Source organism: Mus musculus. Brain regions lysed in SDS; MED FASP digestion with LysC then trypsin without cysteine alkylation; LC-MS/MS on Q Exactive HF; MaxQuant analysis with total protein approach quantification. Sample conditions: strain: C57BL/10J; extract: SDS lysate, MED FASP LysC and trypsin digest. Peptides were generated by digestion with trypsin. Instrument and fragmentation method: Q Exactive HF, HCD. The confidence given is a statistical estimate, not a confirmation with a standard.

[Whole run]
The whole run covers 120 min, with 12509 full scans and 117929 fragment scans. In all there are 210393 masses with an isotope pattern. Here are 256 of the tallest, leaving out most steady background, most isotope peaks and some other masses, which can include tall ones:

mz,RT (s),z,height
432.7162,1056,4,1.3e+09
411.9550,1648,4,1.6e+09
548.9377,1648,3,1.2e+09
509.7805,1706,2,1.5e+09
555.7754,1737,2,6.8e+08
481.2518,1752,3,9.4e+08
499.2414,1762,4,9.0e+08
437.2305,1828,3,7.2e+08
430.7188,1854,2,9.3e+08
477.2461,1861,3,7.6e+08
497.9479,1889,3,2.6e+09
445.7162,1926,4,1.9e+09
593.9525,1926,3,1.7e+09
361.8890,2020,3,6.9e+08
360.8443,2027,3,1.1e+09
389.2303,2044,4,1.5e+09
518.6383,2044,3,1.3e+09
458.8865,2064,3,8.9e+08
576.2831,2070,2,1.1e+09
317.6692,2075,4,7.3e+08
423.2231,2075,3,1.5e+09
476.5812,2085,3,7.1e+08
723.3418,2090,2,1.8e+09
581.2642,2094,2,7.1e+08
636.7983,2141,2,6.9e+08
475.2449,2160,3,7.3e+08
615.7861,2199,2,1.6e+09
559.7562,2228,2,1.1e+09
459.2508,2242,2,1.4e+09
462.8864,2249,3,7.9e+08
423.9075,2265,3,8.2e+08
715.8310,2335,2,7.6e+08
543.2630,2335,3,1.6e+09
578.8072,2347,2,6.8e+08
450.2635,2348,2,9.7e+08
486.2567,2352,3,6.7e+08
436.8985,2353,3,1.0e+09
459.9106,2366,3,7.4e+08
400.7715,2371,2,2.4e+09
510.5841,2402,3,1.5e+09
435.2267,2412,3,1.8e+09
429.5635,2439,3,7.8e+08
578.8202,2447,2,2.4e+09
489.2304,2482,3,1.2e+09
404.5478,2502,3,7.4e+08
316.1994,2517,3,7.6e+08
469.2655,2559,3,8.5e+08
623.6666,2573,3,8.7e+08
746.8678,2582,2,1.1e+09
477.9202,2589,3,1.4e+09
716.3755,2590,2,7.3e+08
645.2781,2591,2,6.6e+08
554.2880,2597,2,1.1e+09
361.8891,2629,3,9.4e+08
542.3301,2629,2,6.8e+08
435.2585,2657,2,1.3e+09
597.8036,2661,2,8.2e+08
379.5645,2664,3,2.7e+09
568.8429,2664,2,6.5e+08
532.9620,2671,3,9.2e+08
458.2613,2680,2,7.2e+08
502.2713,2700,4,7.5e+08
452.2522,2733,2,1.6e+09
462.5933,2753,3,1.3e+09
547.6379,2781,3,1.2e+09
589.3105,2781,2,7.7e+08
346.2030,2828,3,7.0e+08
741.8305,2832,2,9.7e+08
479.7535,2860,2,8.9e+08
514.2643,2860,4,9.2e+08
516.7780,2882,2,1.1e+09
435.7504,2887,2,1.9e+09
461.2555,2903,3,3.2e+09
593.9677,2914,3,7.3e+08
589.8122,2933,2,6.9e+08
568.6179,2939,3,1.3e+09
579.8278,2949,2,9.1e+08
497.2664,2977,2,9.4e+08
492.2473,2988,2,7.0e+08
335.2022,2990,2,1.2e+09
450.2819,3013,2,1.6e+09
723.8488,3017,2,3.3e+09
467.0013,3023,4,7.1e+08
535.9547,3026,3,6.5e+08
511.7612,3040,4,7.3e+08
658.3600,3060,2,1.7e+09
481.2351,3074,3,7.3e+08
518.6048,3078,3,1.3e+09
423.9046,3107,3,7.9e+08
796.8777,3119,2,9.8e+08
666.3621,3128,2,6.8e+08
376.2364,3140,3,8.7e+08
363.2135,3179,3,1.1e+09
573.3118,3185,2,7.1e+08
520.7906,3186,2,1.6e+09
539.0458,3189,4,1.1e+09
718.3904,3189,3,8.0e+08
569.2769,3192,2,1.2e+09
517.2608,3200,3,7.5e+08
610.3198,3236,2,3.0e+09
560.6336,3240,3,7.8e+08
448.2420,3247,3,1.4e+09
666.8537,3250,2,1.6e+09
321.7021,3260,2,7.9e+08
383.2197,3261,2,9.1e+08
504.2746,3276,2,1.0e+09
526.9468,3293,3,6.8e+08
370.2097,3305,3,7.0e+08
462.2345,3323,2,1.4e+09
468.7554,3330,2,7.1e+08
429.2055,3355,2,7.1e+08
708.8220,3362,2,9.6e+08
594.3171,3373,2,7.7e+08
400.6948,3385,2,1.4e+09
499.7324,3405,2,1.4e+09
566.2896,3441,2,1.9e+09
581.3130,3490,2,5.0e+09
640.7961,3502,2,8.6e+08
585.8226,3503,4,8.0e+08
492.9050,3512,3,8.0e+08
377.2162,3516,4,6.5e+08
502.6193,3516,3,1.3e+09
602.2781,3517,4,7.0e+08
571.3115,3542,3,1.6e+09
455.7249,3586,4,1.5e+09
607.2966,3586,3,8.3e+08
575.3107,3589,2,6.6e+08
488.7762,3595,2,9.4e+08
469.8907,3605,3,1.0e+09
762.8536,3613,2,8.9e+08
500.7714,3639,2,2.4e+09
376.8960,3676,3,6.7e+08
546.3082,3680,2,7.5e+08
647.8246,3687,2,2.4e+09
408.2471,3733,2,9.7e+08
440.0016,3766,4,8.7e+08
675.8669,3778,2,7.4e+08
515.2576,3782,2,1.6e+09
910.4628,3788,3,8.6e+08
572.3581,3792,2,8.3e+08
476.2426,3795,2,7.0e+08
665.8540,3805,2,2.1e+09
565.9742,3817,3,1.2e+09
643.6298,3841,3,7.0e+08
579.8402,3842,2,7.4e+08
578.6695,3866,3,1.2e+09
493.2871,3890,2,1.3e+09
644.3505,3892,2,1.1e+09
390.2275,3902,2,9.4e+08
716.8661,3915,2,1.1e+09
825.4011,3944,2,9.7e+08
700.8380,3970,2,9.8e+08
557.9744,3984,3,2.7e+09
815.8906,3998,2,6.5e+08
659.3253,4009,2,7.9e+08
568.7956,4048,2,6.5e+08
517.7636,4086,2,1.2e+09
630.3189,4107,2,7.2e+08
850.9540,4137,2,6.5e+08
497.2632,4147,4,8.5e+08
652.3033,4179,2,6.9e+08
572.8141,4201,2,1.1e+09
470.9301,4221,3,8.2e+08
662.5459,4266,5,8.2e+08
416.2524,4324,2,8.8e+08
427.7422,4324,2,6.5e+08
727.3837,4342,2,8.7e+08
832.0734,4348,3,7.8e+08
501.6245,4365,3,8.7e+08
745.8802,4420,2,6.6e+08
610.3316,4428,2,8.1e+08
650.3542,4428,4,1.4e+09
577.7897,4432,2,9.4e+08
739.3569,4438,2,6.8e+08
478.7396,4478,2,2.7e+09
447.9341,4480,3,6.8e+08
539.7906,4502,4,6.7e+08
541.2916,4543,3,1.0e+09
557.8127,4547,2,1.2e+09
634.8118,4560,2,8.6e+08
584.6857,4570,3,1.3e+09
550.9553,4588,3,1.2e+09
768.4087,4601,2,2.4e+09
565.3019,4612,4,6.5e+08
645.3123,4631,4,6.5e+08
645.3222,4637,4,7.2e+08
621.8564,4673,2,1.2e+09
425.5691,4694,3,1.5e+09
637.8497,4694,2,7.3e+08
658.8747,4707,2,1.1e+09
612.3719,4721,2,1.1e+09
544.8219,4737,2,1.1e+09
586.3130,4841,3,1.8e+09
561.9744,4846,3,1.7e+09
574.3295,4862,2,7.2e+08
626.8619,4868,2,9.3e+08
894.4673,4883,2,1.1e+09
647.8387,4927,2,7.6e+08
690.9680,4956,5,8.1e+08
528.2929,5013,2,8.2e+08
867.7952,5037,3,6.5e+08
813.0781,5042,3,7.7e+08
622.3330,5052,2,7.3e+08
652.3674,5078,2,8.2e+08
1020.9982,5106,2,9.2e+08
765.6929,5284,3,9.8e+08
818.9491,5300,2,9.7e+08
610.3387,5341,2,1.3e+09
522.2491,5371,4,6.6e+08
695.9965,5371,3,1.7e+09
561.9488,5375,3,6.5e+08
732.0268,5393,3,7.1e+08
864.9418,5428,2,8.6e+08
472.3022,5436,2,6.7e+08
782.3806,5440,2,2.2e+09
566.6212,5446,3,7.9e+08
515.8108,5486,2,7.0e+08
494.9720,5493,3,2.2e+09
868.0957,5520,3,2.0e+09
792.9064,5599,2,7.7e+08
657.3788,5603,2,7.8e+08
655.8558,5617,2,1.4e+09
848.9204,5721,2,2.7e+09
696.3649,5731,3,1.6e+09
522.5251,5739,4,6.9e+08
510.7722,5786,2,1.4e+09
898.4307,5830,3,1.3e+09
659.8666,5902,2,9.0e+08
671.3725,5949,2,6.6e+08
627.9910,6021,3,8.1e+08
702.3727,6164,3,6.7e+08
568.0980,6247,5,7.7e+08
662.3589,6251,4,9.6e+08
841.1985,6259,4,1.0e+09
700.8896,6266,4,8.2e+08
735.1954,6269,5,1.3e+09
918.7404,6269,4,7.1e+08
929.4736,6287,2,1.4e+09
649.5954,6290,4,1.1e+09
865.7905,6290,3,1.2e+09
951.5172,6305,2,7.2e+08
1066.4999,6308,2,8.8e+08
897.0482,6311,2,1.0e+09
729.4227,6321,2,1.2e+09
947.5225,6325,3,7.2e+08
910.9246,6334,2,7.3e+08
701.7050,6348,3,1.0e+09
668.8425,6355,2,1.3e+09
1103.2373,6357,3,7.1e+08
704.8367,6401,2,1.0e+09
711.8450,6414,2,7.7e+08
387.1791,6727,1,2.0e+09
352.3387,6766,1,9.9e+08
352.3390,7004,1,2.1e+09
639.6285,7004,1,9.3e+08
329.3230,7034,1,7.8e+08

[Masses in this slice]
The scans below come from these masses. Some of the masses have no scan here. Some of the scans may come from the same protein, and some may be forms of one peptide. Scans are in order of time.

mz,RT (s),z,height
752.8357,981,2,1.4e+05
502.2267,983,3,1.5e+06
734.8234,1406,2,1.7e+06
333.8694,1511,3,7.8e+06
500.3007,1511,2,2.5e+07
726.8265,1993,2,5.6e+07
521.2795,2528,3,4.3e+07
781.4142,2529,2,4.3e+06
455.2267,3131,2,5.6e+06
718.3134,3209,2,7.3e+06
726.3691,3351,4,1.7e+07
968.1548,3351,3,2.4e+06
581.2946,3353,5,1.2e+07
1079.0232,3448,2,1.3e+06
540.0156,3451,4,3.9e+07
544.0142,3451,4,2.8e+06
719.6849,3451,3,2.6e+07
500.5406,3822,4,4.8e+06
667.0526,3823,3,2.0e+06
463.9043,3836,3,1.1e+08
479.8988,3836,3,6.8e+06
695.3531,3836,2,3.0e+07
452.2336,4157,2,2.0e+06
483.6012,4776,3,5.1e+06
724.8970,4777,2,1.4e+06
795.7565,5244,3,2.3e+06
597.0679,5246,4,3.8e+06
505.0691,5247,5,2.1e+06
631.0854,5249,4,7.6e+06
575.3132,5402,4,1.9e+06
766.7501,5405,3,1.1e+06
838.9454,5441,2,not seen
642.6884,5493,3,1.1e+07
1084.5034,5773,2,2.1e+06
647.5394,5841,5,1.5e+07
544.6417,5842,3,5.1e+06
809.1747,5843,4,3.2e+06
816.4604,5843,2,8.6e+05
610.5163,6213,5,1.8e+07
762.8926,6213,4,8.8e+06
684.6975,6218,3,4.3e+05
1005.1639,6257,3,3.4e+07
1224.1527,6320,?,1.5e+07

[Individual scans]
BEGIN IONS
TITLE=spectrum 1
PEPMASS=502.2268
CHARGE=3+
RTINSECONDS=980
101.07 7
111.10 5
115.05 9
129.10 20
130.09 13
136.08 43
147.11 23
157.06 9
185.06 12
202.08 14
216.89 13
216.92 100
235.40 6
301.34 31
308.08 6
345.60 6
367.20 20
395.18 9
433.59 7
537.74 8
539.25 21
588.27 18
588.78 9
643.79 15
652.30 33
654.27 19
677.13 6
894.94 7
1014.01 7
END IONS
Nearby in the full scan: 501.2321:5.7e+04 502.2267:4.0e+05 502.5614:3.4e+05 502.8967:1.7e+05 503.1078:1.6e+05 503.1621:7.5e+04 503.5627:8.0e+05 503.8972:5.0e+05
First choice: SNQTRTYDGDGYK (prob. 0.99)
Source protein: Diphosphoinositol polyphosphate phosphohydrolase 1 (Nudt3, Q9JI46)
What each peak is:
ion	m/z
immonium Y	136.08
y11++	652.30
y1	147.11
y5	539.25
y3	367.20
y1-H2O	129.10
y6	654.27
y10++	588.27
y11-NH3++	643.79
b2	202.08
y1-NH3	130.09
b2-NH3	185.06
y9++	537.74
immonium Q	101.07

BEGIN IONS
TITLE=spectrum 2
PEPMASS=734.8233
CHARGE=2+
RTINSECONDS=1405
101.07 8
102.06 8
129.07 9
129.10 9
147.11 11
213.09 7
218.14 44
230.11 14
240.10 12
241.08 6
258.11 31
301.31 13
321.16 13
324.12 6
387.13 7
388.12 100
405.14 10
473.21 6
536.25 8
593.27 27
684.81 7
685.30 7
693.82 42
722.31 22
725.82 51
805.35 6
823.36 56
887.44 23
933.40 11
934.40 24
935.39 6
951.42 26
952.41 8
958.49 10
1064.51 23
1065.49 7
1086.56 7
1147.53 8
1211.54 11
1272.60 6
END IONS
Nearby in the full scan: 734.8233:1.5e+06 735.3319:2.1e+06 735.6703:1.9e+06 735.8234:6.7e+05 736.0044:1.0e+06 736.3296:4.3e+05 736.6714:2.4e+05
First choice: QEM[Oxidation]LQTEGSQCAK (prob. 0.99)
Source protein: V-type proton ATPase subunit H (Atp6v1h, Q8BVE3)
What each peak is:
ion	m/z
b3-NH3	388.12
y8	823.36
p-H2O++	725.82
b2	258.11
y6	593.27
y9	951.42
y9-NH3	934.40
y7	722.31
a2	230.11
y3	321.16
b2-H2O	240.10
y1	147.11
b8	933.40
y11	1211.54
b3	405.14
y1-H2O	129.10
y11-CH4SO	1147.53
y5	536.25
a1	101.07
immonium E	102.06
b3-H2O	387.13
b2-NH3	241.08
y8-H2O	805.35

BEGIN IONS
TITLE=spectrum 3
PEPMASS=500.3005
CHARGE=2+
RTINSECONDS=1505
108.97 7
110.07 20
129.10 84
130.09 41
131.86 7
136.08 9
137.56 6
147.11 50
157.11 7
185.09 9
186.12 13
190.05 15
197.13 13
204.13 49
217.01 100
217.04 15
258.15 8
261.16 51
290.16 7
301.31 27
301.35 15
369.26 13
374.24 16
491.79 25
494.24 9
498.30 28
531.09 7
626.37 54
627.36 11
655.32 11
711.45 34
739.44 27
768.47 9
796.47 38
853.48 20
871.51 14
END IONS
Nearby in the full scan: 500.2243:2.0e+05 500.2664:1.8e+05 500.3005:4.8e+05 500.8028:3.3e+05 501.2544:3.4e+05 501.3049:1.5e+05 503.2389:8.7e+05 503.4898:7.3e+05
First choice: RVIEQLGGK (prob. 0.99)
Source protein: V-type proton ATPase subunit H (Atp6v1h, Q8BVE3)
What each peak is:
ion	m/z
y1-H2O	129.10
b5	626.37
y3	261.16
y1	147.11
y2	204.13
y1-NH3	130.09
b7	796.47
a6	711.45
b4	498.30
b6	739.44
p-NH3++	491.79
b8	853.48
y4	374.24
b3	369.26
y2-H2O	186.12

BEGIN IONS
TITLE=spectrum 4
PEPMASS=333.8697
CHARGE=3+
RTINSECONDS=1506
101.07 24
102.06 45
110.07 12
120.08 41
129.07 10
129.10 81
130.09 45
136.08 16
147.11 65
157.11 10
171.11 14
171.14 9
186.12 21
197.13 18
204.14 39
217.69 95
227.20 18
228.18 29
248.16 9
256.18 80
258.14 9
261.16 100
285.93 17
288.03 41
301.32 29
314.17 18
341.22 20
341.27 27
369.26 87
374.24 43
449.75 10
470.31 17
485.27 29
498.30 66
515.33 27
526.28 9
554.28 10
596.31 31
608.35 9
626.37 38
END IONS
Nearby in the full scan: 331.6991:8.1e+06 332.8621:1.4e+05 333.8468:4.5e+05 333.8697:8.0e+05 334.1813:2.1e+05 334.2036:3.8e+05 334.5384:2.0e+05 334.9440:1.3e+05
The same neutral mass as scan 3, at another charge and at about the same time. Shared peaks include scan 3's b3, b4, b5, y1, y2, y3 and y4.
First choice: RVIEQLGGK (prob. 0.99)
Source protein: V-type proton ATPase subunit H (Atp6v1h, Q8BVE3)
What each peak is:
ion	m/z
y3	261.16
b3	369.26
y1-H2O	129.10
b2	256.18
b4	498.30
y1	147.11
immonium E	102.06
y1-NH3	130.09
y4	374.24
b2-NH3++	120.08
y2	204.14
b5	626.37
a2	228.18
y5-NH3	485.27
a3	341.27
immonium Q	101.07
y2-H2O	186.12
a4	470.31
internal LG	171.11
b5-H2O	608.35

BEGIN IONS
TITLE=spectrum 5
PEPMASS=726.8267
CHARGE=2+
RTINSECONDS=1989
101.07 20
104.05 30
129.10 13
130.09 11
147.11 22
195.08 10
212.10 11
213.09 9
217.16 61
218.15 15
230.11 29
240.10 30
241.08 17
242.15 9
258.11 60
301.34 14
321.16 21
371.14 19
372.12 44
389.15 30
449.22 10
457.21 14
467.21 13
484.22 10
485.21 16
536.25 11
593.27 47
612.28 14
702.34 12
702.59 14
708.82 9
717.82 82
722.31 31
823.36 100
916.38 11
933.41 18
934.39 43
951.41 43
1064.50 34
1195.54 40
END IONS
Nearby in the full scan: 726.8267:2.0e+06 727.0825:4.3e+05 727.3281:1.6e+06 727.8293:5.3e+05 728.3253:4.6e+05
Against scan 2, this peptide measures about 15.99 Da lighter. Recurring here: scan 2's b2, y1, y3, y5, y6, y7, y8 and y9. Shifted by that mass: that scan's b3 to 389.15, y11 to 1195.54.
First choice: QEMLQTEGSQCAK (prob. 0.99)
Source protein: V-type proton ATPase subunit H (Atp6v1h, Q8BVE3)
What each peak is:
ion	m/z
y8	823.36
p-H2O++	717.82
b2	258.11
y6	593.27
b3-NH3	372.12
y9	951.41
y9-NH3	934.39
y11	1195.54
y10	1064.50
y7	722.31
b2-H2O	240.10
immonium M	104.05
b3	389.15
a2	230.11
y1	147.11
y3	321.16
a1	101.07
b3-H2O	371.14
y9-H2O	933.41
b2-NH3	241.08
b4-NH3	485.21
y2	218.15
b5-H2O	612.28
y1-H2O	129.10
y9-H2O++	467.21
y5	536.25
y1-NH3	130.09
b4-H2O	484.22
y4	449.22
internal LQ	242.15

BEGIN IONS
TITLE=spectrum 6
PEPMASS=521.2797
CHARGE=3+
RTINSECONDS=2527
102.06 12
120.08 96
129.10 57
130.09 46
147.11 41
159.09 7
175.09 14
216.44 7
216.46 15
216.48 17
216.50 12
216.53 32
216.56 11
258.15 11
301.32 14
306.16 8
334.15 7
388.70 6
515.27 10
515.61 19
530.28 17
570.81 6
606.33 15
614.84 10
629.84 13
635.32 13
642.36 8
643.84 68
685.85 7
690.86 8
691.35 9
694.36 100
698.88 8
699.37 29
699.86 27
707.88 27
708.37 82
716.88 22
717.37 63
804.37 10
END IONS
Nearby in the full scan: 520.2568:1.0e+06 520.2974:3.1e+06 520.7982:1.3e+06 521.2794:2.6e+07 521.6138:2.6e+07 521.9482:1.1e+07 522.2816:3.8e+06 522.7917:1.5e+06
First choice: FWRENAVRLNEK (prob. 0.99)
Source protein: V-type proton ATPase subunit H (Atp6v1h, Q8BVE3)
What each peak is:
ion	m/z
immonium F	120.08
b11++	708.37
b10++	643.84
y1-H2O	129.10
y1-NH3	130.09
y1	147.11
y11++	707.88
p-NH3+++	515.61
b8++	530.28
y10-NH3++	606.33
b10-NH3++	635.32
immonium E	102.06
y2-H2O	258.15
b6	804.37
p-H2O+++	515.27
y10++	614.84
a2	306.16
y5-NH3	642.36
y11-H2O++	698.88
b2	334.15
immonium W	159.09

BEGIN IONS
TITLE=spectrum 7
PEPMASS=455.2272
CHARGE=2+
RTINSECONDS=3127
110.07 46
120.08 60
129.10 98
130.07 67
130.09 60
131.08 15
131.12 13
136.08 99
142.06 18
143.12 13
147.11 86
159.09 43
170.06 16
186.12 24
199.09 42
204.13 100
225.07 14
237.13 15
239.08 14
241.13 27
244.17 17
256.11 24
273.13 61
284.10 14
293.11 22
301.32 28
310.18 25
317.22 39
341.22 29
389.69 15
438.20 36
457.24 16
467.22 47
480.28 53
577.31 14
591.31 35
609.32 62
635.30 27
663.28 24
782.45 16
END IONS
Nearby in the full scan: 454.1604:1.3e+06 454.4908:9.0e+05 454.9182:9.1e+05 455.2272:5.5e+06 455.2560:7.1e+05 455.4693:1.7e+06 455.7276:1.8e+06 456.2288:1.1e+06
First choice: NWEYLGK (prob. 0.99)
Source protein: V-type proton ATPase subunit H (Atp6v1h, Q8BVE3)
What each peak is:
ion	m/z
y2	204.13
immonium Y	136.08
y1-H2O	129.10
y1	147.11
y5	609.32
a2	273.13
y1-NH3	130.09
y4	480.28
immonium W	159.09
y3	317.22
y5-H2O	591.31
y2-H2O	186.12
internal EY	293.11
y6-NH3++	389.69
b2-NH3	284.10

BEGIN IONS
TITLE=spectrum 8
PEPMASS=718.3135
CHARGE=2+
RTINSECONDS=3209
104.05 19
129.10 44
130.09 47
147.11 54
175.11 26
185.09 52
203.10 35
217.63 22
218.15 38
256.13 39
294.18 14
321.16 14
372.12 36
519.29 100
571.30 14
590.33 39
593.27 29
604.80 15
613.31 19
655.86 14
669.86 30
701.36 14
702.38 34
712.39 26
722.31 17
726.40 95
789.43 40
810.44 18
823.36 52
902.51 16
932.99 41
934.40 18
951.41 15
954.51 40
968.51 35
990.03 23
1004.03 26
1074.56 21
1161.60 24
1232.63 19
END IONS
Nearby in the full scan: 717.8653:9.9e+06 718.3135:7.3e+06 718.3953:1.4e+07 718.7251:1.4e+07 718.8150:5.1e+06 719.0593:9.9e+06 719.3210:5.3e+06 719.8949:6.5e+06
Relative to scan 5, the neutral mass is about 17.03 Da lighter. Shared peaks include that scan's y1, y2, y3, y6, y7, y8 and y9. Shifted by that mass: that scan's b3 to 372.12.
First choice: [Gln->pyro-Glu]-QEMLQTEGSQCAK (prob. 0.99)
Source protein: V-type proton ATPase subunit H (Atp6v1h, Q8BVE3)
What each peak is:
ion	m/z
y1	147.11
y8	823.36
y1-NH3	130.09
y1-H2O	129.10
y2	218.15
b3	372.12
y6	593.27
immonium M	104.05
y9-NH3	934.40
y7	722.31
y9	951.41
y3	321.16

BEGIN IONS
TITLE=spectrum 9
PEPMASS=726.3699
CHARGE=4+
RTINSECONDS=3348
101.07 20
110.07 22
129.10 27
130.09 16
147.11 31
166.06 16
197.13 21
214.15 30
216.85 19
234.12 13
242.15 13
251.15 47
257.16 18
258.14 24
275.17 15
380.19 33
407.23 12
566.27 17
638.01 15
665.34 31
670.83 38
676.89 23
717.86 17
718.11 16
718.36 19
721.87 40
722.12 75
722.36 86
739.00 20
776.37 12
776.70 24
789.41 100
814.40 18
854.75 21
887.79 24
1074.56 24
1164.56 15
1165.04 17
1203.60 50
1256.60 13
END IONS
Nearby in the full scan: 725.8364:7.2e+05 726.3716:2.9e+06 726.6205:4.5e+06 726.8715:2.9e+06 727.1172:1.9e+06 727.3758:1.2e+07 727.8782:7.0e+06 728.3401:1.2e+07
First choice: QLVMNHMHHEDQQVRYNALLAVQK (prob. 0.60)
Source protein: V-type proton ATPase subunit H (Atp6v1h, Q8BVE3), if the peptide is right
What each peak is:
ion	m/z
p-NH3++++ iso1	722.36
p-NH3++++	722.12
p-H2O++++	721.87
y1	147.11
a2	214.15
y1-H2O	129.10
y2-NH3	258.14
immonium H	110.07
y21+++	854.75
a1	101.07
y2-H2O	257.16
y1-NH3	130.09
y2	275.17
y16+++	638.01
b2	242.15
b21-NH3++	1256.60

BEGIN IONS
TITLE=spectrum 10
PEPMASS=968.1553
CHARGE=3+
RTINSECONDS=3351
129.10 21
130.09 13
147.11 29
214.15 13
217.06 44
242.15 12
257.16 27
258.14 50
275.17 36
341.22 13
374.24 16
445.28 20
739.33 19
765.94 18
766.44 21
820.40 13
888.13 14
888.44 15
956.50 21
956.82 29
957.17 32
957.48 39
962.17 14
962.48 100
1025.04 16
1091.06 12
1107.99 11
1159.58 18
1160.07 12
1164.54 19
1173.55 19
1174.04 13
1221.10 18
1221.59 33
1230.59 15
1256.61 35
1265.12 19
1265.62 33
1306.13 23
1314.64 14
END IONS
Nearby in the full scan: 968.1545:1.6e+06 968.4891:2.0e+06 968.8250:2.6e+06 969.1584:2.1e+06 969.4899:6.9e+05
First choice: QLVMNHMHHEDQQVRYNALLAVQK (prob. 0.90)
Source protein: V-type proton ATPase subunit H (Atp6v1h, Q8BVE3)
What each peak is:
ion	m/z
p-NH3+++	962.48
y2-NH3	258.14
y2	275.17
b21-NH3++	1256.61
b21++ iso1	1265.62
y1	147.11
y2-H2O	257.16
b22-NH3++	1306.13
y13++ iso1	766.44
y1-H2O	129.10
y16++	956.50
y4	445.28
b21++	1265.12
b19-NH3++	1164.54
y13++	765.94
y3	374.24
y17++	1025.04
p-H2O+++	962.17
b22++	1314.64
a2	214.15
y1-NH3	130.09
b3	341.22
b2	242.15
b18-NH3++	1107.99

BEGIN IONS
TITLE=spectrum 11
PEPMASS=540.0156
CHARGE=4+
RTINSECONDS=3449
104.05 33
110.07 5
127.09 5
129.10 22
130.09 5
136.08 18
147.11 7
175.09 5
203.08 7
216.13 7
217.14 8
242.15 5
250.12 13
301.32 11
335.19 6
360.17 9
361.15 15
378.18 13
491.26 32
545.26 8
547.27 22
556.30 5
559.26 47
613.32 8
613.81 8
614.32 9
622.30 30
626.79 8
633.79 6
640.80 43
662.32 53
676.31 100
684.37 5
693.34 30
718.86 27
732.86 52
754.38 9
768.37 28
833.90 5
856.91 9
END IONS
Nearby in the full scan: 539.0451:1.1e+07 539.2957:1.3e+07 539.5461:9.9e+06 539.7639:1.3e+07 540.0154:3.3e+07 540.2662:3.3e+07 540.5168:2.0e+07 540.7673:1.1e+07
First choice: STERETRQEYALAMIQCK (prob. 0.99)
Source protein: V-type proton ATPase subunit H (Atp6v1h, Q8BVE3)
What each peak is:
ion	m/z
b11++	676.31
b12++	732.86
b9++	559.26
b10++	640.80
immonium M	104.05
y4	491.26
y6	693.34
y5	622.30
b13++	768.37
y12-NH3++	718.86
y1-H2O	129.10
immonium Y	136.08
y3-NH3	361.15
y3	378.18
y2	250.12
y3-H2O	360.17
internal AM	203.08
y1	147.11
internal AM-CO	175.09
y1-NH3	130.09
internal IQ	242.15
b14++	833.90

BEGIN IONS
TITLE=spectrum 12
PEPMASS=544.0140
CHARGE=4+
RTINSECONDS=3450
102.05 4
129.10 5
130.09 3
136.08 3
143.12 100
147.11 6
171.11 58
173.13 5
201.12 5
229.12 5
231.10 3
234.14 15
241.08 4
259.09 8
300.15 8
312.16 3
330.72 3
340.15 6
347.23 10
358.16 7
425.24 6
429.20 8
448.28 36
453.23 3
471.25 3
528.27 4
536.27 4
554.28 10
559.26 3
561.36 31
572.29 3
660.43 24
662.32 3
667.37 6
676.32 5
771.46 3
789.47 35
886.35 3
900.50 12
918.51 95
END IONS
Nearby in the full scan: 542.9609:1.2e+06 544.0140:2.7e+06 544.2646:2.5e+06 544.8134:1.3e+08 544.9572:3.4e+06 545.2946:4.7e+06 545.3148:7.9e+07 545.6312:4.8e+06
Against scan 11, this peptide measures about 15.99 Da heavier. Recurring here: that scan's b9++, b11++ and y1.
First choice: STERETRQEYALAM[Oxidation]IQCK (prob. 0.60)
Source protein: V-type proton ATPase subunit H (Atp6v1h, Q8BVE3), if the peptide is right
What each peak is:
ion	m/z
y1	147.11
y1-H2O	129.10
b11++	676.32
immonium Y	136.08
y16+++	662.32
b9++	559.26
y1-NH3	130.09
Another precursor seems to contribute: AVEEVITISK (2+, m/z 544.81): b2 171.11, y2 234.14, b3 300.15, y3 347.23, b4 429.20, y4 448.28, b5 528.27, y5 561.36, y6 660.43, y7 789.47, y8 918.51

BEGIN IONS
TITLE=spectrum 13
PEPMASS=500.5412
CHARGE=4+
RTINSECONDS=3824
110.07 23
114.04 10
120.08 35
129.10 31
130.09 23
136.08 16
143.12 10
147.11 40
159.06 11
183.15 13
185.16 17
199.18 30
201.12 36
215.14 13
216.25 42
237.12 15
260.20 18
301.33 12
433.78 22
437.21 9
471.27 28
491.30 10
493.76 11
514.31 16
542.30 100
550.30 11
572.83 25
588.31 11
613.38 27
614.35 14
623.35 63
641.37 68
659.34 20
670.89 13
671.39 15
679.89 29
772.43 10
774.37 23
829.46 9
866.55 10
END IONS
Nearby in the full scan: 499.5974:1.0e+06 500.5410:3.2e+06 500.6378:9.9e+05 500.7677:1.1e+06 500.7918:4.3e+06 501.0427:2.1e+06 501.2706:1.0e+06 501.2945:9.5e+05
First choice: NRSLAVLTYDHSRILLK (prob. 0.99)
Source protein: Receptor-type tyrosine-protein phosphatase N2 (Ptprn2, P80560)
What each peak is:
ion	m/z
b5	542.30
b6	641.37
y10++	623.35
y1	147.11
internal SL	201.12
y1-H2O	129.10
y11++	679.89
b4	471.27
a6	613.38
y9++	572.83
immonium H	110.07
y1-NH3	130.09
y7++	433.78
y2	260.20
a5	514.31
immonium Y	136.08
y11-H2O++ iso1	671.39
y10-H2O++	614.35
y11-H2O++	670.89
internal LT	215.14
y7	866.55
y8++	491.30

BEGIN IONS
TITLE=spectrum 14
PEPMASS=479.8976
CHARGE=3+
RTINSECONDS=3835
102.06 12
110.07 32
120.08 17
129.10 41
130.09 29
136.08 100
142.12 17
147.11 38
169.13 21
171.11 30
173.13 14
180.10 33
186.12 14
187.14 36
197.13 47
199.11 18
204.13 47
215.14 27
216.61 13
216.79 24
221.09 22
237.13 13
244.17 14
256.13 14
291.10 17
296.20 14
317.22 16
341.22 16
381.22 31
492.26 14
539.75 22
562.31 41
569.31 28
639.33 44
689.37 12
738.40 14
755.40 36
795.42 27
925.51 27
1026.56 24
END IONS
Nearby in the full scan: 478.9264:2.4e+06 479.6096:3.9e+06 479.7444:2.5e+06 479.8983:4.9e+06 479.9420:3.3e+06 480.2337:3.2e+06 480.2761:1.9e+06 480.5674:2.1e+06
First choice: LM[Oxidation]VHNW[Dioxidation]EYLGK (prob. 0.35)
Source protein: V-type proton ATPase subunit H (Atp6v1h, Q8BVE3), if the peptide is right
What each peak is:
ion	m/z
immonium Y	136.08
y2	204.13
b2-CH4SO	197.13
y1-H2O	129.10
y1	147.11
immonium H	110.07
y1-NH3	130.09
y8++	539.75
y3	317.22
b3-CH4SO	296.20
y2-H2O	186.12
immonium E	102.06

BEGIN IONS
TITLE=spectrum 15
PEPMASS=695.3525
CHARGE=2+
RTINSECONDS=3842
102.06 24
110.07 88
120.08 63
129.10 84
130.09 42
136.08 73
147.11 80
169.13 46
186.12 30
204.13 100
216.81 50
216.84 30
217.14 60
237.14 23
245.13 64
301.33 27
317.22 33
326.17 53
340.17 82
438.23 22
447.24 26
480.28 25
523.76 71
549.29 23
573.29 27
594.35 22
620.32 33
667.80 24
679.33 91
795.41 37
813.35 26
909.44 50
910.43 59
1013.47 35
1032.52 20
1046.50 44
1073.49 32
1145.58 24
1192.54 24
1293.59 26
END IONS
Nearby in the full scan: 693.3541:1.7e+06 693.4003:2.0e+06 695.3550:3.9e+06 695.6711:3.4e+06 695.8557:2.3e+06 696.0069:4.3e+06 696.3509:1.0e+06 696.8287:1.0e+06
Against scan 7, the neutral mass is about 480.25 Da heavier. Shared peaks include that scan's y1, y2, y3 and y4.
First choice: LMVHNWEYLGK (prob. 0.99)
Source protein: V-type proton ATPase subunit H (Atp6v1h, Q8BVE3)
What each peak is:
ion	m/z
y2	204.13
immonium H	110.07
y1-H2O	129.10
y1	147.11
immonium Y	136.08
y8++	523.76
b2	245.13
a2	217.14
b7	910.43
y7	909.44
y8	1046.50
y1-NH3	130.09
y6	795.41
y3	317.22
b8	1073.49
y2-H2O	186.12
y9++	573.29
y4	480.28
y9	1145.58
immonium E	102.06
internal VH	237.14

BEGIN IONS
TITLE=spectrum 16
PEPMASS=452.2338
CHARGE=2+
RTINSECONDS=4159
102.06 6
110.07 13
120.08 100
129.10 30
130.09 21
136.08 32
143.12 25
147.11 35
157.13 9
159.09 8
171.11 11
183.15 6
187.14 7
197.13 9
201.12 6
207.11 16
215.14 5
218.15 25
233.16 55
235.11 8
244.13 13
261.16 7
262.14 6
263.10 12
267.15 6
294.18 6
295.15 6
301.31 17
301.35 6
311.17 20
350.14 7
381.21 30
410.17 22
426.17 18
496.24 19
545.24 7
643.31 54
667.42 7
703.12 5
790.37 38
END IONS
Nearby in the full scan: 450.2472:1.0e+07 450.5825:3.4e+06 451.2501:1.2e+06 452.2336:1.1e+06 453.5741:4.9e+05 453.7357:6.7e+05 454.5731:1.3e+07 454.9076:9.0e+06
First choice: IFFDYAK (prob. 0.99)
Source protein: V-type proton ATPase subunit H (Atp6v1h, Q8BVE3)
What each peak is:
ion	m/z
immonium F	120.08
a2	233.16
y5	643.31
y6	790.37
y1	147.11
immonium Y	136.08
y1-H2O	129.10
y3	381.21
y2	218.15
internal FFD	410.17
y1-NH3	130.09
y4	496.24
internal FDY	426.17
internal YA-CO	207.11
internal FD	263.10
internal YA	235.11
b2	261.16
internal DYA	350.14
internal FF-CO	267.15
internal FF	295.15
y2-NH3	201.12

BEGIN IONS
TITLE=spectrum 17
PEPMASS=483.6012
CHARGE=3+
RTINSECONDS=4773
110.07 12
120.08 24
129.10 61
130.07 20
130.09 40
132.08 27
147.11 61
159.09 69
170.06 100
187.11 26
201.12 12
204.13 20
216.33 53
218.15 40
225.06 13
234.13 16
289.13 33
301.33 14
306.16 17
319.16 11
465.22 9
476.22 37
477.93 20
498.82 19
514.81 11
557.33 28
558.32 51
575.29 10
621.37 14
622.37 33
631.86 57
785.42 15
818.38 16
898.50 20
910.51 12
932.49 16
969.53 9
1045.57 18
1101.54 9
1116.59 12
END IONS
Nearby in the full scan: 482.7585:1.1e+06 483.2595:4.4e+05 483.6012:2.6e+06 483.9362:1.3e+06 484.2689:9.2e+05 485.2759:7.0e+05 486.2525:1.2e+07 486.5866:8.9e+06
First choice: WFSLEREVALAK (prob. 0.90)
Source protein: Receptor-type tyrosine-protein phosphatase N2 (Ptprn2, P80560)
What each peak is:
ion	m/z
immonium W	159.09
y1-H2O	129.10
y1	147.11
y11++	631.86
y10++	558.32
y2	218.15
y1-NH3	130.09
immonium F	120.08
y8-NH3	898.50
p-NH3+++	477.93
a2	306.16
y2-NH3	201.12
y9++	514.81
b9-NH3	1101.54

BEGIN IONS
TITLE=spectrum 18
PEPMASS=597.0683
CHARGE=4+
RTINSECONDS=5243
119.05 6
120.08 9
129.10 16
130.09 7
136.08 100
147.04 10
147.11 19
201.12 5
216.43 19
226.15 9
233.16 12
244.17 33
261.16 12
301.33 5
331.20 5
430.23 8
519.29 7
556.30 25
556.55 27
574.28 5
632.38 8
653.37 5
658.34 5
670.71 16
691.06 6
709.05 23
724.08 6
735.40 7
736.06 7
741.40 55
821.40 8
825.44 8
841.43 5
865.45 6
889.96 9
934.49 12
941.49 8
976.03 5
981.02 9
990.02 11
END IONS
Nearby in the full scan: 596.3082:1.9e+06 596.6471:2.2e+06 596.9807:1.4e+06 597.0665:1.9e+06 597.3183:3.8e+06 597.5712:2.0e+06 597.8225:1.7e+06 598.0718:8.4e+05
First choice: YPDNLLRPFSRLQPDELSPK (prob. 0.90)
Source protein: Receptor-type tyrosine-protein phosphatase N2 (Ptprn2, P80560)
What each peak is:
ion	m/z
immonium Y	136.08
y19+++	741.40
y2	244.17
y19++++ iso1	556.55
y19++++	556.30
y18+++	709.05
y1	147.11
y17+++	670.71
y1-H2O	129.10
immonium F	120.08
y2-H2O	226.15
y1-NH3	130.09
internal LS	201.12
y3	331.20

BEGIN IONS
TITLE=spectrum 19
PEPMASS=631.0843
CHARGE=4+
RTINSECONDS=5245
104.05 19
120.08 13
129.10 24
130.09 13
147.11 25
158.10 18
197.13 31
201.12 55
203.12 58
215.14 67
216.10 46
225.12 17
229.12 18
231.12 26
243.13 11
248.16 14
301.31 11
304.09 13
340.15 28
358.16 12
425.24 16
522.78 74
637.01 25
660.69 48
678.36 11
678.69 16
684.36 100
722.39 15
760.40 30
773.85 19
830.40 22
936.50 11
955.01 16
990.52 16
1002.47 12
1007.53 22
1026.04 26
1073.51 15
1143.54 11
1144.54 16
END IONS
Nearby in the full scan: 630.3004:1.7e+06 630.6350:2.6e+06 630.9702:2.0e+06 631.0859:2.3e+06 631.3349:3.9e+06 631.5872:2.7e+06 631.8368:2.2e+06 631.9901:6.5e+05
First choice: EIDIAATLEHLRDQRPGMVQTK (prob. 0.90)
Source protein: Receptor-type tyrosine-protein phosphatase N2 (Ptprn2, P80560)
What each peak is:
ion	m/z
y18+++	684.36
y9++	522.78
a2	215.14
internal MV-CO	203.12
internal ID-CO	201.12
y17+++	660.69
y7	760.40
b3-H2O	340.15
y18++	1026.04
internal MV	231.12
y1	147.11
y16+++	637.01
y1-H2O	129.10
immonium M	104.05
internal ID	229.12
b2-H2O	225.12
y17++	990.52
y16++	955.01
y2	248.16
y1-NH3	130.09
b3	358.16
b2	243.13

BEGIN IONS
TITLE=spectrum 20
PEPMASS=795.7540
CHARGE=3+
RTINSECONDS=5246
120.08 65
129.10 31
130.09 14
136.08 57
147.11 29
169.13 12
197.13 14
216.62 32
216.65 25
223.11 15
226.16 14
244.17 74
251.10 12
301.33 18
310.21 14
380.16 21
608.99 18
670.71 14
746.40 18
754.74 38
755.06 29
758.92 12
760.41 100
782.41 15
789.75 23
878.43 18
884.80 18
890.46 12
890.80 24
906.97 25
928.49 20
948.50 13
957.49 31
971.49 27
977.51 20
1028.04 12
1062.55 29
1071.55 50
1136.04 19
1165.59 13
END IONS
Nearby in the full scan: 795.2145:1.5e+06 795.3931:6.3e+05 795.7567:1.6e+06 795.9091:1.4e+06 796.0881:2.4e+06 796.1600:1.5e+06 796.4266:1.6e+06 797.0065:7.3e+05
The same neutral mass as scan 18, in a different charge state and at about the same time. The peaks in common include scan 18's y1, y2 and y17+++.
First choice: YPDNLLRPFSRLQPDELSPK (prob. 0.90)
Source protein: Receptor-type tyrosine-protein phosphatase N2 (Ptprn2, P80560)
What each peak is:
ion	m/z
y2	244.17
immonium F	120.08
immonium Y	136.08
b18++	1071.55
y1-H2O	129.10
y1	147.11
b18-H2O++	1062.55
b16++	971.49
b15++	906.97
p-H2O+++	789.75
y17+++	670.71
y2-H2O	226.16
y1-NH3	130.09
b17++	1028.04

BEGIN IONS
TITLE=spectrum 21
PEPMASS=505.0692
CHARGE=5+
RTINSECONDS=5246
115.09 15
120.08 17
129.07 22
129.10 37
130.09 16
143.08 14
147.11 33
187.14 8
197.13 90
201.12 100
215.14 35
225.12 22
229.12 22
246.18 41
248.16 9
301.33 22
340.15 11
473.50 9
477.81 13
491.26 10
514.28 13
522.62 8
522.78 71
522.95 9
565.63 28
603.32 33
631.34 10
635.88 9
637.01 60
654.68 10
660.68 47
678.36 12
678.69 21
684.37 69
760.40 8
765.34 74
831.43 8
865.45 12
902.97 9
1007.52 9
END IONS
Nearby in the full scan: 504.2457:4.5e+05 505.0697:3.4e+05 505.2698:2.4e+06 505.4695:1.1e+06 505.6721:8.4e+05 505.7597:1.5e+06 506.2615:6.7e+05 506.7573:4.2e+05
The same neutral mass as scan 19, at another charge and at about the same time. Recurring here: scan 19's y1, y2, y7, y9++, y16+++, y17+++ and y18+++.
First choice: EIDIAATLEHLRDQRPGMVQTK (prob. 0.90)
Source protein: Receptor-type tyrosine-protein phosphatase N2 (Ptprn2, P80560)
What each peak is:
ion	m/z
internal ID-CO	201.12
y9++	522.78
y18+++	684.37
y16+++	637.01
y17+++	660.68
y1-H2O	129.10
a2	215.14
y15+++	603.32
y1	147.11
y14+++	565.63
internal ID	229.12
b2-H2O	225.12
y1-NH3	130.09
internal AA-CO	115.09
internal AA	143.08
b3-H2O	340.15
y13+++ iso1	522.95
y2	248.16
y13+++	522.62
y7	760.40

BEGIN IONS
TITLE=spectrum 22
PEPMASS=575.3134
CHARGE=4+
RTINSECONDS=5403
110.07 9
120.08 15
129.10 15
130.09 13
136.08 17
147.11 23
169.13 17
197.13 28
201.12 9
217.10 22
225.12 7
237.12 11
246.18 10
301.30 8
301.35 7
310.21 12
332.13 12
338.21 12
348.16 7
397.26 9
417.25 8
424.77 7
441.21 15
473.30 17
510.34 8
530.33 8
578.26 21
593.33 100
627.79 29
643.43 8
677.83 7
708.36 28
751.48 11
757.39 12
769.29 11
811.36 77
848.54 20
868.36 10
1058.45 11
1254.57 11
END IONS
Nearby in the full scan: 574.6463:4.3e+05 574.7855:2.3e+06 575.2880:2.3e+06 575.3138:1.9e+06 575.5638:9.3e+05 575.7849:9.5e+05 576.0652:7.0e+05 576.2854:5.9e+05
First choice: VPVMDTYRYEVPPGALLHLK (prob. 0.90)
Source protein: Receptor-type tyrosine-protein phosphatase N2 (Ptprn2, P80560)
What each peak is:
ion	m/z
b10++	627.79
b2	197.13
y1	147.11
y8	848.54
y9++	473.30
immonium Y	136.08
a2	169.13
y1-H2O	129.10
y1-NH3	130.09
b10	1254.57
y7	751.48
immonium H	110.07
y3	397.26
y4	510.34
y8++	424.77

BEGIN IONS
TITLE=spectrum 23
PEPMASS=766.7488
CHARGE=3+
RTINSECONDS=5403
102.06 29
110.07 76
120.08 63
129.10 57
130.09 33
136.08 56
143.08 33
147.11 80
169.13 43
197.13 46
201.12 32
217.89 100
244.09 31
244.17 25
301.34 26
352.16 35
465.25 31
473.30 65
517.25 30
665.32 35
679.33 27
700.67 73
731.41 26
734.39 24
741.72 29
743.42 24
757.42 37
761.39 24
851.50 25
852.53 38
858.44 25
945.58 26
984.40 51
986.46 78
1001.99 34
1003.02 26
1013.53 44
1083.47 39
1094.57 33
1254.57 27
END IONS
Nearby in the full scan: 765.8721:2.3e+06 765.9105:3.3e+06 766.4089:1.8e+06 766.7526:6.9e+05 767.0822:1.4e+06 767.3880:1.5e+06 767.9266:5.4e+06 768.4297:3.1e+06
Same neutral mass as scan 22, at another charge and at about the same time. Shared peaks include that scan's b2, b10, y1 and y9++.
First choice: VPVMDTYRYEVPPGALLHLK (prob. 0.60)
Source protein: Receptor-type tyrosine-protein phosphatase N2 (Ptprn2, P80560), if the peptide is right
What each peak is:
ion	m/z
y1	147.11
immonium H	110.07
y9++	473.30
y1-H2O	129.10
immonium Y	136.08
b2	197.13
a2	169.13
y1-NH3	130.09
immonium E	102.06
b10	1254.57
y9	945.58

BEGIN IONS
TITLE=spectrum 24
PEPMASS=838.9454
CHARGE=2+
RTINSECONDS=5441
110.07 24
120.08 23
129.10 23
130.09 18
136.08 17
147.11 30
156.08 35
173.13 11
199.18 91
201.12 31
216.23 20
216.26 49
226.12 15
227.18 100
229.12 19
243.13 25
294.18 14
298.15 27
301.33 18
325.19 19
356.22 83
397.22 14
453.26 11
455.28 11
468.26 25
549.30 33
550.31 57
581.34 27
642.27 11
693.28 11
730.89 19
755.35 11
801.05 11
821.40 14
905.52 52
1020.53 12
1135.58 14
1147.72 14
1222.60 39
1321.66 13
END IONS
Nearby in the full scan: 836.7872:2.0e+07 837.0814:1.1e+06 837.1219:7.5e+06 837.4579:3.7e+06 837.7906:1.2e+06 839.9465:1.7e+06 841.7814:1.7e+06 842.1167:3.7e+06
First choice: LLEVSDDPQVLAVAAH (prob. 0.99)
Source protein: V-type proton ATPase subunit H (Atp6v1h, Q8BVE3)
What each peak is:
ion	m/z
b2	227.18
a2	199.18
b3	356.22
y9	905.52
y12	1222.60
y1	156.08
internal EV-CO	201.12
y6	581.34
y3	298.15
internal LE	243.13
y5	468.26
immonium H	110.07
internal PQV	325.19
internal EV	229.12
internal PQ	226.12
y4	397.22
y11	1135.58
y13	1321.66
y9++	453.26
b4	455.28

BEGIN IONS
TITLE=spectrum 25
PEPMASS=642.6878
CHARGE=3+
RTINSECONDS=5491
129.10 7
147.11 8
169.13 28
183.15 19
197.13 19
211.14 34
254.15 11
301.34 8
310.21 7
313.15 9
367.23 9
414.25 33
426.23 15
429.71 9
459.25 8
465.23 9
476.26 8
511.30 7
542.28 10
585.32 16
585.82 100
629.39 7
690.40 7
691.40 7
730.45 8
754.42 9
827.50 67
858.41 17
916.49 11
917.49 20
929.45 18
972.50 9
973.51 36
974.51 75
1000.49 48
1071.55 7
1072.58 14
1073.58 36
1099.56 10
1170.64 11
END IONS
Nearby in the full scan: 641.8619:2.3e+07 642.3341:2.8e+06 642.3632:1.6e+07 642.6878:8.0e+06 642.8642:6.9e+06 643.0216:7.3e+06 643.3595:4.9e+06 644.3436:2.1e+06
First choice: MDIRGAVDAAVPTNIIAAK (prob. 0.90)
Source protein: V-type proton ATPase subunit H (Atp6v1h, Q8BVE3)
What each peak is:
ion	m/z
y8	827.50
b10	1000.49
y8++	414.25
b9	929.45
b8	858.41
internal PTNI	426.23
b11	1099.56
b8++	429.71
b9++	465.23
internal PTN	313.15
y7	730.45
y1	147.11
y6	629.39
y1-H2O	129.10

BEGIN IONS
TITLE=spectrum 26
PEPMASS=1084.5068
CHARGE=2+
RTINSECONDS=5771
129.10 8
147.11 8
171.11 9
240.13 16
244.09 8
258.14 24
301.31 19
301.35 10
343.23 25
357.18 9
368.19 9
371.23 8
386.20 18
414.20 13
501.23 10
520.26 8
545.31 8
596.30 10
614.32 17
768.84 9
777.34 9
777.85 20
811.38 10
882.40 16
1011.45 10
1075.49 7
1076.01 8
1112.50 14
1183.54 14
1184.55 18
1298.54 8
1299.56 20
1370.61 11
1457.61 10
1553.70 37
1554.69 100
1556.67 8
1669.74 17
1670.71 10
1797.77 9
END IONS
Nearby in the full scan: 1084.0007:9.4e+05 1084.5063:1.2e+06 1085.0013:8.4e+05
First choice: LSGLGADPSADATEAYQELCR picked at isotope +1 (prob. 0.99)
Source protein: Receptor-type tyrosine-protein phosphatase N2 (Ptprn2, P80560)
What each peak is:
ion	m/z
y14	1553.70
a4	343.23
b3	258.14
y14++ iso1	777.85
y10 iso1	1184.55
b7	614.32
y7	882.40
b3-H2O	240.13
y10	1183.54
y9	1112.50
y6	811.38
b7-H2O	596.30
y8	1011.45
internal LGAD	357.18
y14++	777.34
y14-NH3++	768.84
internal GAD	244.09
y4	520.26
y11	1298.54
b4	371.23
p-NH3++	1075.49

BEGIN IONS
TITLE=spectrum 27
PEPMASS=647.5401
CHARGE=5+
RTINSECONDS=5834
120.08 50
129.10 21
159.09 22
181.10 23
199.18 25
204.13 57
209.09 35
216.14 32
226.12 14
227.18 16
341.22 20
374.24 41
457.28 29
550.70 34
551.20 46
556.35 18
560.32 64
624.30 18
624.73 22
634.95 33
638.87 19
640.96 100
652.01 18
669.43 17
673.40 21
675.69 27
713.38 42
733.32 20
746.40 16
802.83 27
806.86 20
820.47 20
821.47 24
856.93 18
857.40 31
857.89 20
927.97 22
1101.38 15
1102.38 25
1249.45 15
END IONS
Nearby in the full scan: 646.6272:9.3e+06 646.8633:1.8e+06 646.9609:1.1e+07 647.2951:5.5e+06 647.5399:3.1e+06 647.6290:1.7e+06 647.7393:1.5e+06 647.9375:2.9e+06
First choice: LLEVSDDPQVLAVAAHDVGEYVRHYPRGK (prob. 0.90)
Source protein: V-type proton ATPase subunit H (Atp6v1h, Q8BVE3)
What each peak is:
ion	m/z
y2	204.13
y19+++	713.38
y18+++	675.69
a2	199.18
y16++	927.97
y1-H2O	129.10
internal QVL	341.22
y14++	856.93
y17+++	652.01
b2	227.18
y20+++	746.40
Another precursor seems to contribute: QPTFCSHCTDFIWGIGK (3+, m/z 647.30): b2 226.12, y4 374.24, y5 560.32, y6 673.40, y7 820.47

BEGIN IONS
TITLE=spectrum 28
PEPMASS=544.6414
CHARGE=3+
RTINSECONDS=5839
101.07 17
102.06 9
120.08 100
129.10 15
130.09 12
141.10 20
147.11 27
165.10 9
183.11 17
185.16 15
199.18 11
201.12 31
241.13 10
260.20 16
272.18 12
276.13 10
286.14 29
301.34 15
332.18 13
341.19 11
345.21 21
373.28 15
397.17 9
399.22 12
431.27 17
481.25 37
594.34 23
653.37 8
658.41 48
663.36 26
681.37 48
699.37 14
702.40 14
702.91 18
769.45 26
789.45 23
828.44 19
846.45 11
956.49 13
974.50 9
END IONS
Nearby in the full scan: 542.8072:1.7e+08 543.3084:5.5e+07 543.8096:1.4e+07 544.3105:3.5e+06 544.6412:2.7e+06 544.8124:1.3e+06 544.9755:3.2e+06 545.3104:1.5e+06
First choice: EVNRLSFQLGDLLK (prob. 0.99)
Source protein: Receptor-type tyrosine-protein phosphatase N2 (Ptprn2, P80560)
What each peak is:
ion	m/z
immonium F	120.08
b6-H2O	681.37
y6	658.41
b4-H2O	481.25
a2	201.12
internal LGD	286.14
y1	147.11
y7-NH3	769.45
b5-H2O	594.34
b7-H2O	828.44
y12++ iso1	702.91
immonium Q	101.07
y2	260.20
y3	373.28
y1-H2O	129.10
y12++	702.40
b6	699.37
b8-H2O	956.49
internal LGDL	399.22
y1-NH3	130.09
b6-H2O++	341.19
b7	846.45
b4-H2O++	241.13
internal FQ	276.13
a1	102.06
b8	974.50

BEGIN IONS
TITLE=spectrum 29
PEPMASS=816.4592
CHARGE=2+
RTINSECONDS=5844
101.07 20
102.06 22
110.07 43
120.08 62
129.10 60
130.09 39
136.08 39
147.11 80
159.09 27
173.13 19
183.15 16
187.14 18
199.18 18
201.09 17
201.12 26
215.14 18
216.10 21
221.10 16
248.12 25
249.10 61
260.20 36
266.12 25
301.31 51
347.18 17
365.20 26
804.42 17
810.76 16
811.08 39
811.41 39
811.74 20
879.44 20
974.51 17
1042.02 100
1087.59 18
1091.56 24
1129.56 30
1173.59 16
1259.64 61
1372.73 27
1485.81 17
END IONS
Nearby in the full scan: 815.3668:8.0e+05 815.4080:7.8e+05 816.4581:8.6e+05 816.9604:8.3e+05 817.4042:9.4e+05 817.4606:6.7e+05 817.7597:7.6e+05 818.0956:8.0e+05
The same neutral mass as scan 28, in a different charge state and at about the same time. The peaks in common include scan 28's b8, y1 and y2.
First choice: EVNRLSFQLGDLLK (prob. 0.90)
Source protein: Receptor-type tyrosine-protein phosphatase N2 (Ptprn2, P80560)
What each peak is:
ion	m/z
y1	147.11
immonium F	120.08
b11	1259.64
y1-H2O	129.10
y1-NH3	130.09
y2	260.20
b12	1372.73
a2	201.12
a1	102.06
immonium Q	101.07
b9	1087.59
b8	974.51
b13	1485.81

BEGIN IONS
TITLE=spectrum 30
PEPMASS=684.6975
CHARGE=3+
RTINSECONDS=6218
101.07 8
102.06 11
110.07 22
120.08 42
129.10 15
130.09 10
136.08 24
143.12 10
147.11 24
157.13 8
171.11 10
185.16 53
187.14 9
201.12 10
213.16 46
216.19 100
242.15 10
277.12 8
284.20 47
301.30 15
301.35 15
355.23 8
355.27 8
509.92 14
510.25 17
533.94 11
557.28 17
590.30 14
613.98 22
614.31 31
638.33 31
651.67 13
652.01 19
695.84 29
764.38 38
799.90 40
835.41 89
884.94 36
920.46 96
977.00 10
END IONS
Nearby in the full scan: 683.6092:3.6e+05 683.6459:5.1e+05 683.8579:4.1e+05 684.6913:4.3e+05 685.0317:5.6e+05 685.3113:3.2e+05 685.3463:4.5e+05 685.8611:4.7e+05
First choice: VLAVAAHDVGEYVRHYPR (prob. 0.90)
Source protein: V-type proton ATPase subunit H (Atp6v1h, Q8BVE3)
What each peak is:
ion	m/z
y16++	920.46
y14++	835.41
a2	185.16
b3	284.20
b2	213.16
y13++	799.90
y12++	764.38
y15++	884.94
y16+++ iso1	614.31
y10++	638.33
y11++	695.84
immonium Y	136.08
y16+++	613.98
immonium H	110.07
y17+++ iso1	652.01
y15+++	590.30
y17+++	651.67
immonium E	102.06
internal AVA	242.15
internal AV	171.11
internal AV-CO	143.12

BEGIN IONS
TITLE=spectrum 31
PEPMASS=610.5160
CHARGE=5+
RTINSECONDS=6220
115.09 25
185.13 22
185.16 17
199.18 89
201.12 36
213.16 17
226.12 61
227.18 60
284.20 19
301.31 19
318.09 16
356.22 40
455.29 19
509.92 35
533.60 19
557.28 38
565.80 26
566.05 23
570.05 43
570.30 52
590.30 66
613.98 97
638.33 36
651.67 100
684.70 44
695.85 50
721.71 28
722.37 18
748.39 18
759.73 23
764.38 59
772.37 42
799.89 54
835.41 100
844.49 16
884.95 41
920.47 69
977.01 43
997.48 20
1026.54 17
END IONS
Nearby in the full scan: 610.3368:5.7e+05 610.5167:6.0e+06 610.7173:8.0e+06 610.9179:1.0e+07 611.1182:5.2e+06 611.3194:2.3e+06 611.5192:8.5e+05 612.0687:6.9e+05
Relative to scan 27, the neutral mass is about 185.12 Da lighter. Recurring here: that scan's b2. Shifted by that mass, divided by the ion's charge: scan 27's y14++ to 764.38 (y12++ here), y16++ to 835.41 (y14++ here), y17+++ to 590.30 (y15+++ here), y18+++ to 613.98 (y16+++ here), y19+++ to 651.67 (y17+++ here).
First choice: LLEVSDDPQVLAVAAHDVGEYVRHYPR (prob. 0.99)
Source protein: V-type proton ATPase subunit H (Atp6v1h, Q8BVE3)
What each peak is:
ion	m/z
y17+++	651.67
y14++	835.41
y16+++	613.98
a2	199.18
y16++	920.47
y15+++	590.30
internal PQ	226.12
b2	227.18
y12++	764.38
y13++	799.89
y11++	695.85
y18+++	684.70
y17++	977.01
b7	772.37
y15++	884.95
b3	356.22
y14+++	557.28
y10++	638.33
y12+++	509.92
y20+++	759.73
internal LA	185.13
b9	997.48
y13+++	533.60
b4	455.29
internal VLA	284.20
internal VL-CO	185.16
y18++	1026.54
internal VL	213.16
internal SDD	318.09

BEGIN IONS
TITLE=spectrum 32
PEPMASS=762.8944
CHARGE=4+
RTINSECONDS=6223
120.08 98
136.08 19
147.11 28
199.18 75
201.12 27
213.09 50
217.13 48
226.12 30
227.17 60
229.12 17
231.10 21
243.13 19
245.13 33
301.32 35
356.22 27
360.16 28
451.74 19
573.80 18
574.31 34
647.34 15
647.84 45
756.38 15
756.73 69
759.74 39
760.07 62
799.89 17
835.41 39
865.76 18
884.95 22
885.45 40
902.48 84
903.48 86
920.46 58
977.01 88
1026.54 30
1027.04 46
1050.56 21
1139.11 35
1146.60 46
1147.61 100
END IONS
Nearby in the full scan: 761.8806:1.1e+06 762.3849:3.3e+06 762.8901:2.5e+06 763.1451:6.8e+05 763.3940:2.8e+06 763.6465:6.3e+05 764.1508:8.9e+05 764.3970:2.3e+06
The same neutral mass as scan 31, at another charge and at about the same time. Shared peaks include that scan's b3, y13++, y14++, y15++, y16++, y17++, y18++ and y20+++.
First choice: LLEVSDDPQVLAVAAHDVGEYVRHYPR (prob. 0.90)
Source protein: V-type proton ATPase subunit H (Atp6v1h, Q8BVE3)
What each peak is:
ion	m/z
y17++	977.01
a2	199.18
y20+++ iso1	760.07
b2	227.17
y16++	920.46
y18++ iso1	1027.04
y15++ iso1	885.45
y20+++	759.74
y14++	835.41
y20++	1139.11
y18++	1026.54
b3	356.22
y15++	884.95
immonium Y	136.08
y13++	799.89

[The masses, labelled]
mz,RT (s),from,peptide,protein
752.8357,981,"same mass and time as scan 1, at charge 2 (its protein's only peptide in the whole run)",SNQTRTYDGDGYK,Nudt3 (rests on one peptide)
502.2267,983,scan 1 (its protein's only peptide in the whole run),SNQTRTYDGDGYK,Nudt3 (rests on one peptide)
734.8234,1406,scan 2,QEM[Oxidation]LQTEGSQCAK,Atp6v1h
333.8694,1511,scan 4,RVIEQLGGK,Atp6v1h
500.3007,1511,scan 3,RVIEQLGGK,Atp6v1h
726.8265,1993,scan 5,QEMLQTEGSQCAK,Atp6v1h
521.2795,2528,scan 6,FWRENAVRLNEK,Atp6v1h
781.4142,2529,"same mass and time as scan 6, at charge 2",FWRENAVRLNEK,Atp6v1h
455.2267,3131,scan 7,NWEYLGK,Atp6v1h
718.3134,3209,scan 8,[Gln->pyro-Glu]-QEMLQTEGSQCAK,Atp6v1h
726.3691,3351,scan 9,QLVMNHMHHEDQQVRYNALLAVQK (uncertain),"Atp6v1h, if the peptide is right"
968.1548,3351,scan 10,QLVMNHMHHEDQQVRYNALLAVQK,Atp6v1h
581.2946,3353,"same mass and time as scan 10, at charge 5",QLVMNHMHHEDQQVRYNALLAVQK,Atp6v1h
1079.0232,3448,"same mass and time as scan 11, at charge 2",STERETRQEYALAMIQCK,Atp6v1h
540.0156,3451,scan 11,STERETRQEYALAMIQCK,Atp6v1h
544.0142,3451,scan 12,STERETRQEYALAM[Oxidation]IQCK (uncertain),"Atp6v1h, if the peptide is right"
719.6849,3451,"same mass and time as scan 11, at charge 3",STERETRQEYALAMIQCK,Atp6v1h
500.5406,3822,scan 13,NRSLAVLTYDHSRILLK,Ptprn2
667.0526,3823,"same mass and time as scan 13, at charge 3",NRSLAVLTYDHSRILLK,Ptprn2
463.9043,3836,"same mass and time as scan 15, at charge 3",LMVHNWEYLGK,Atp6v1h
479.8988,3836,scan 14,LM[Oxidation]VHNW[Dioxidation]EYLGK (only a guess),"Atp6v1h, if the peptide is right"
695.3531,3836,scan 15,LMVHNWEYLGK,Atp6v1h
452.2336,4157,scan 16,IFFDYAK,Atp6v1h
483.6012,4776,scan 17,WFSLEREVALAK,Ptprn2
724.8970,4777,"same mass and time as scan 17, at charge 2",WFSLEREVALAK,Ptprn2
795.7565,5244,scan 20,YPDNLLRPFSRLQPDELSPK,Ptprn2
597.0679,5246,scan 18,YPDNLLRPFSRLQPDELSPK,Ptprn2
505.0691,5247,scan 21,EIDIAATLEHLRDQRPGMVQTK,Ptprn2
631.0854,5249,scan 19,EIDIAATLEHLRDQRPGMVQTK,Ptprn2
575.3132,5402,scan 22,VPVMDTYRYEVPPGALLHLK,Ptprn2
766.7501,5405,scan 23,VPVMDTYRYEVPPGALLHLK (uncertain),"Ptprn2, if the peptide is right"
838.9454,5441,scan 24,LLEVSDDPQVLAVAAH,Atp6v1h
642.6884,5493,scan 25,MDIRGAVDAAVPTNIIAAK,Atp6v1h
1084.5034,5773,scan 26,LSGLGADPSADATEAYQELCR picked at isotope +1,Ptprn2
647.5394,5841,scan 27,LLEVSDDPQVLAVAAHDVGEYVRHYPRGK,Atp6v1h
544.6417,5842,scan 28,EVNRLSFQLGDLLK,Ptprn2
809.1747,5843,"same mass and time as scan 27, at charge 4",LLEVSDDPQVLAVAAHDVGEYVRHYPRGK,Atp6v1h
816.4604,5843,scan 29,EVNRLSFQLGDLLK,Ptprn2
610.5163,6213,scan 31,LLEVSDDPQVLAVAAHDVGEYVRHYPR,Atp6v1h
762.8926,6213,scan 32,LLEVSDDPQVLAVAAHDVGEYVRHYPR,Atp6v1h
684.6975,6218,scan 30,VLAVAAHDVGEYVRHYPR,Atp6v1h
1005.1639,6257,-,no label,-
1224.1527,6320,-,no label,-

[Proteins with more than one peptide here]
- Scans 2, 3, 4, 5, 6, 7, 8, 10, 11, 15, 16, 24, 25, 27, 30, 31 and 32: 13 peptides of V-type proton ATPase subunit H (Atp6v1h, Q8BVE3). These scans cover residues 4-22, 63-75, 110-116, 296-313, 375-386 and 397-469 of its 483 residues. Scans 9, 12 and 14 may belong here too.
- Scans 13, 17, 18, 19, 20, 21, 22, 26, 28 and 29: 7 peptides of Receptor-type tyrosine-protein phosphatase N2 (Ptprn2, P80560). These scans cover residues 63-82, 137-148, 209-228, 377-390, 637-657, 760-776 and 957-978 of its 1001 residues. Scan 23 may belong here too.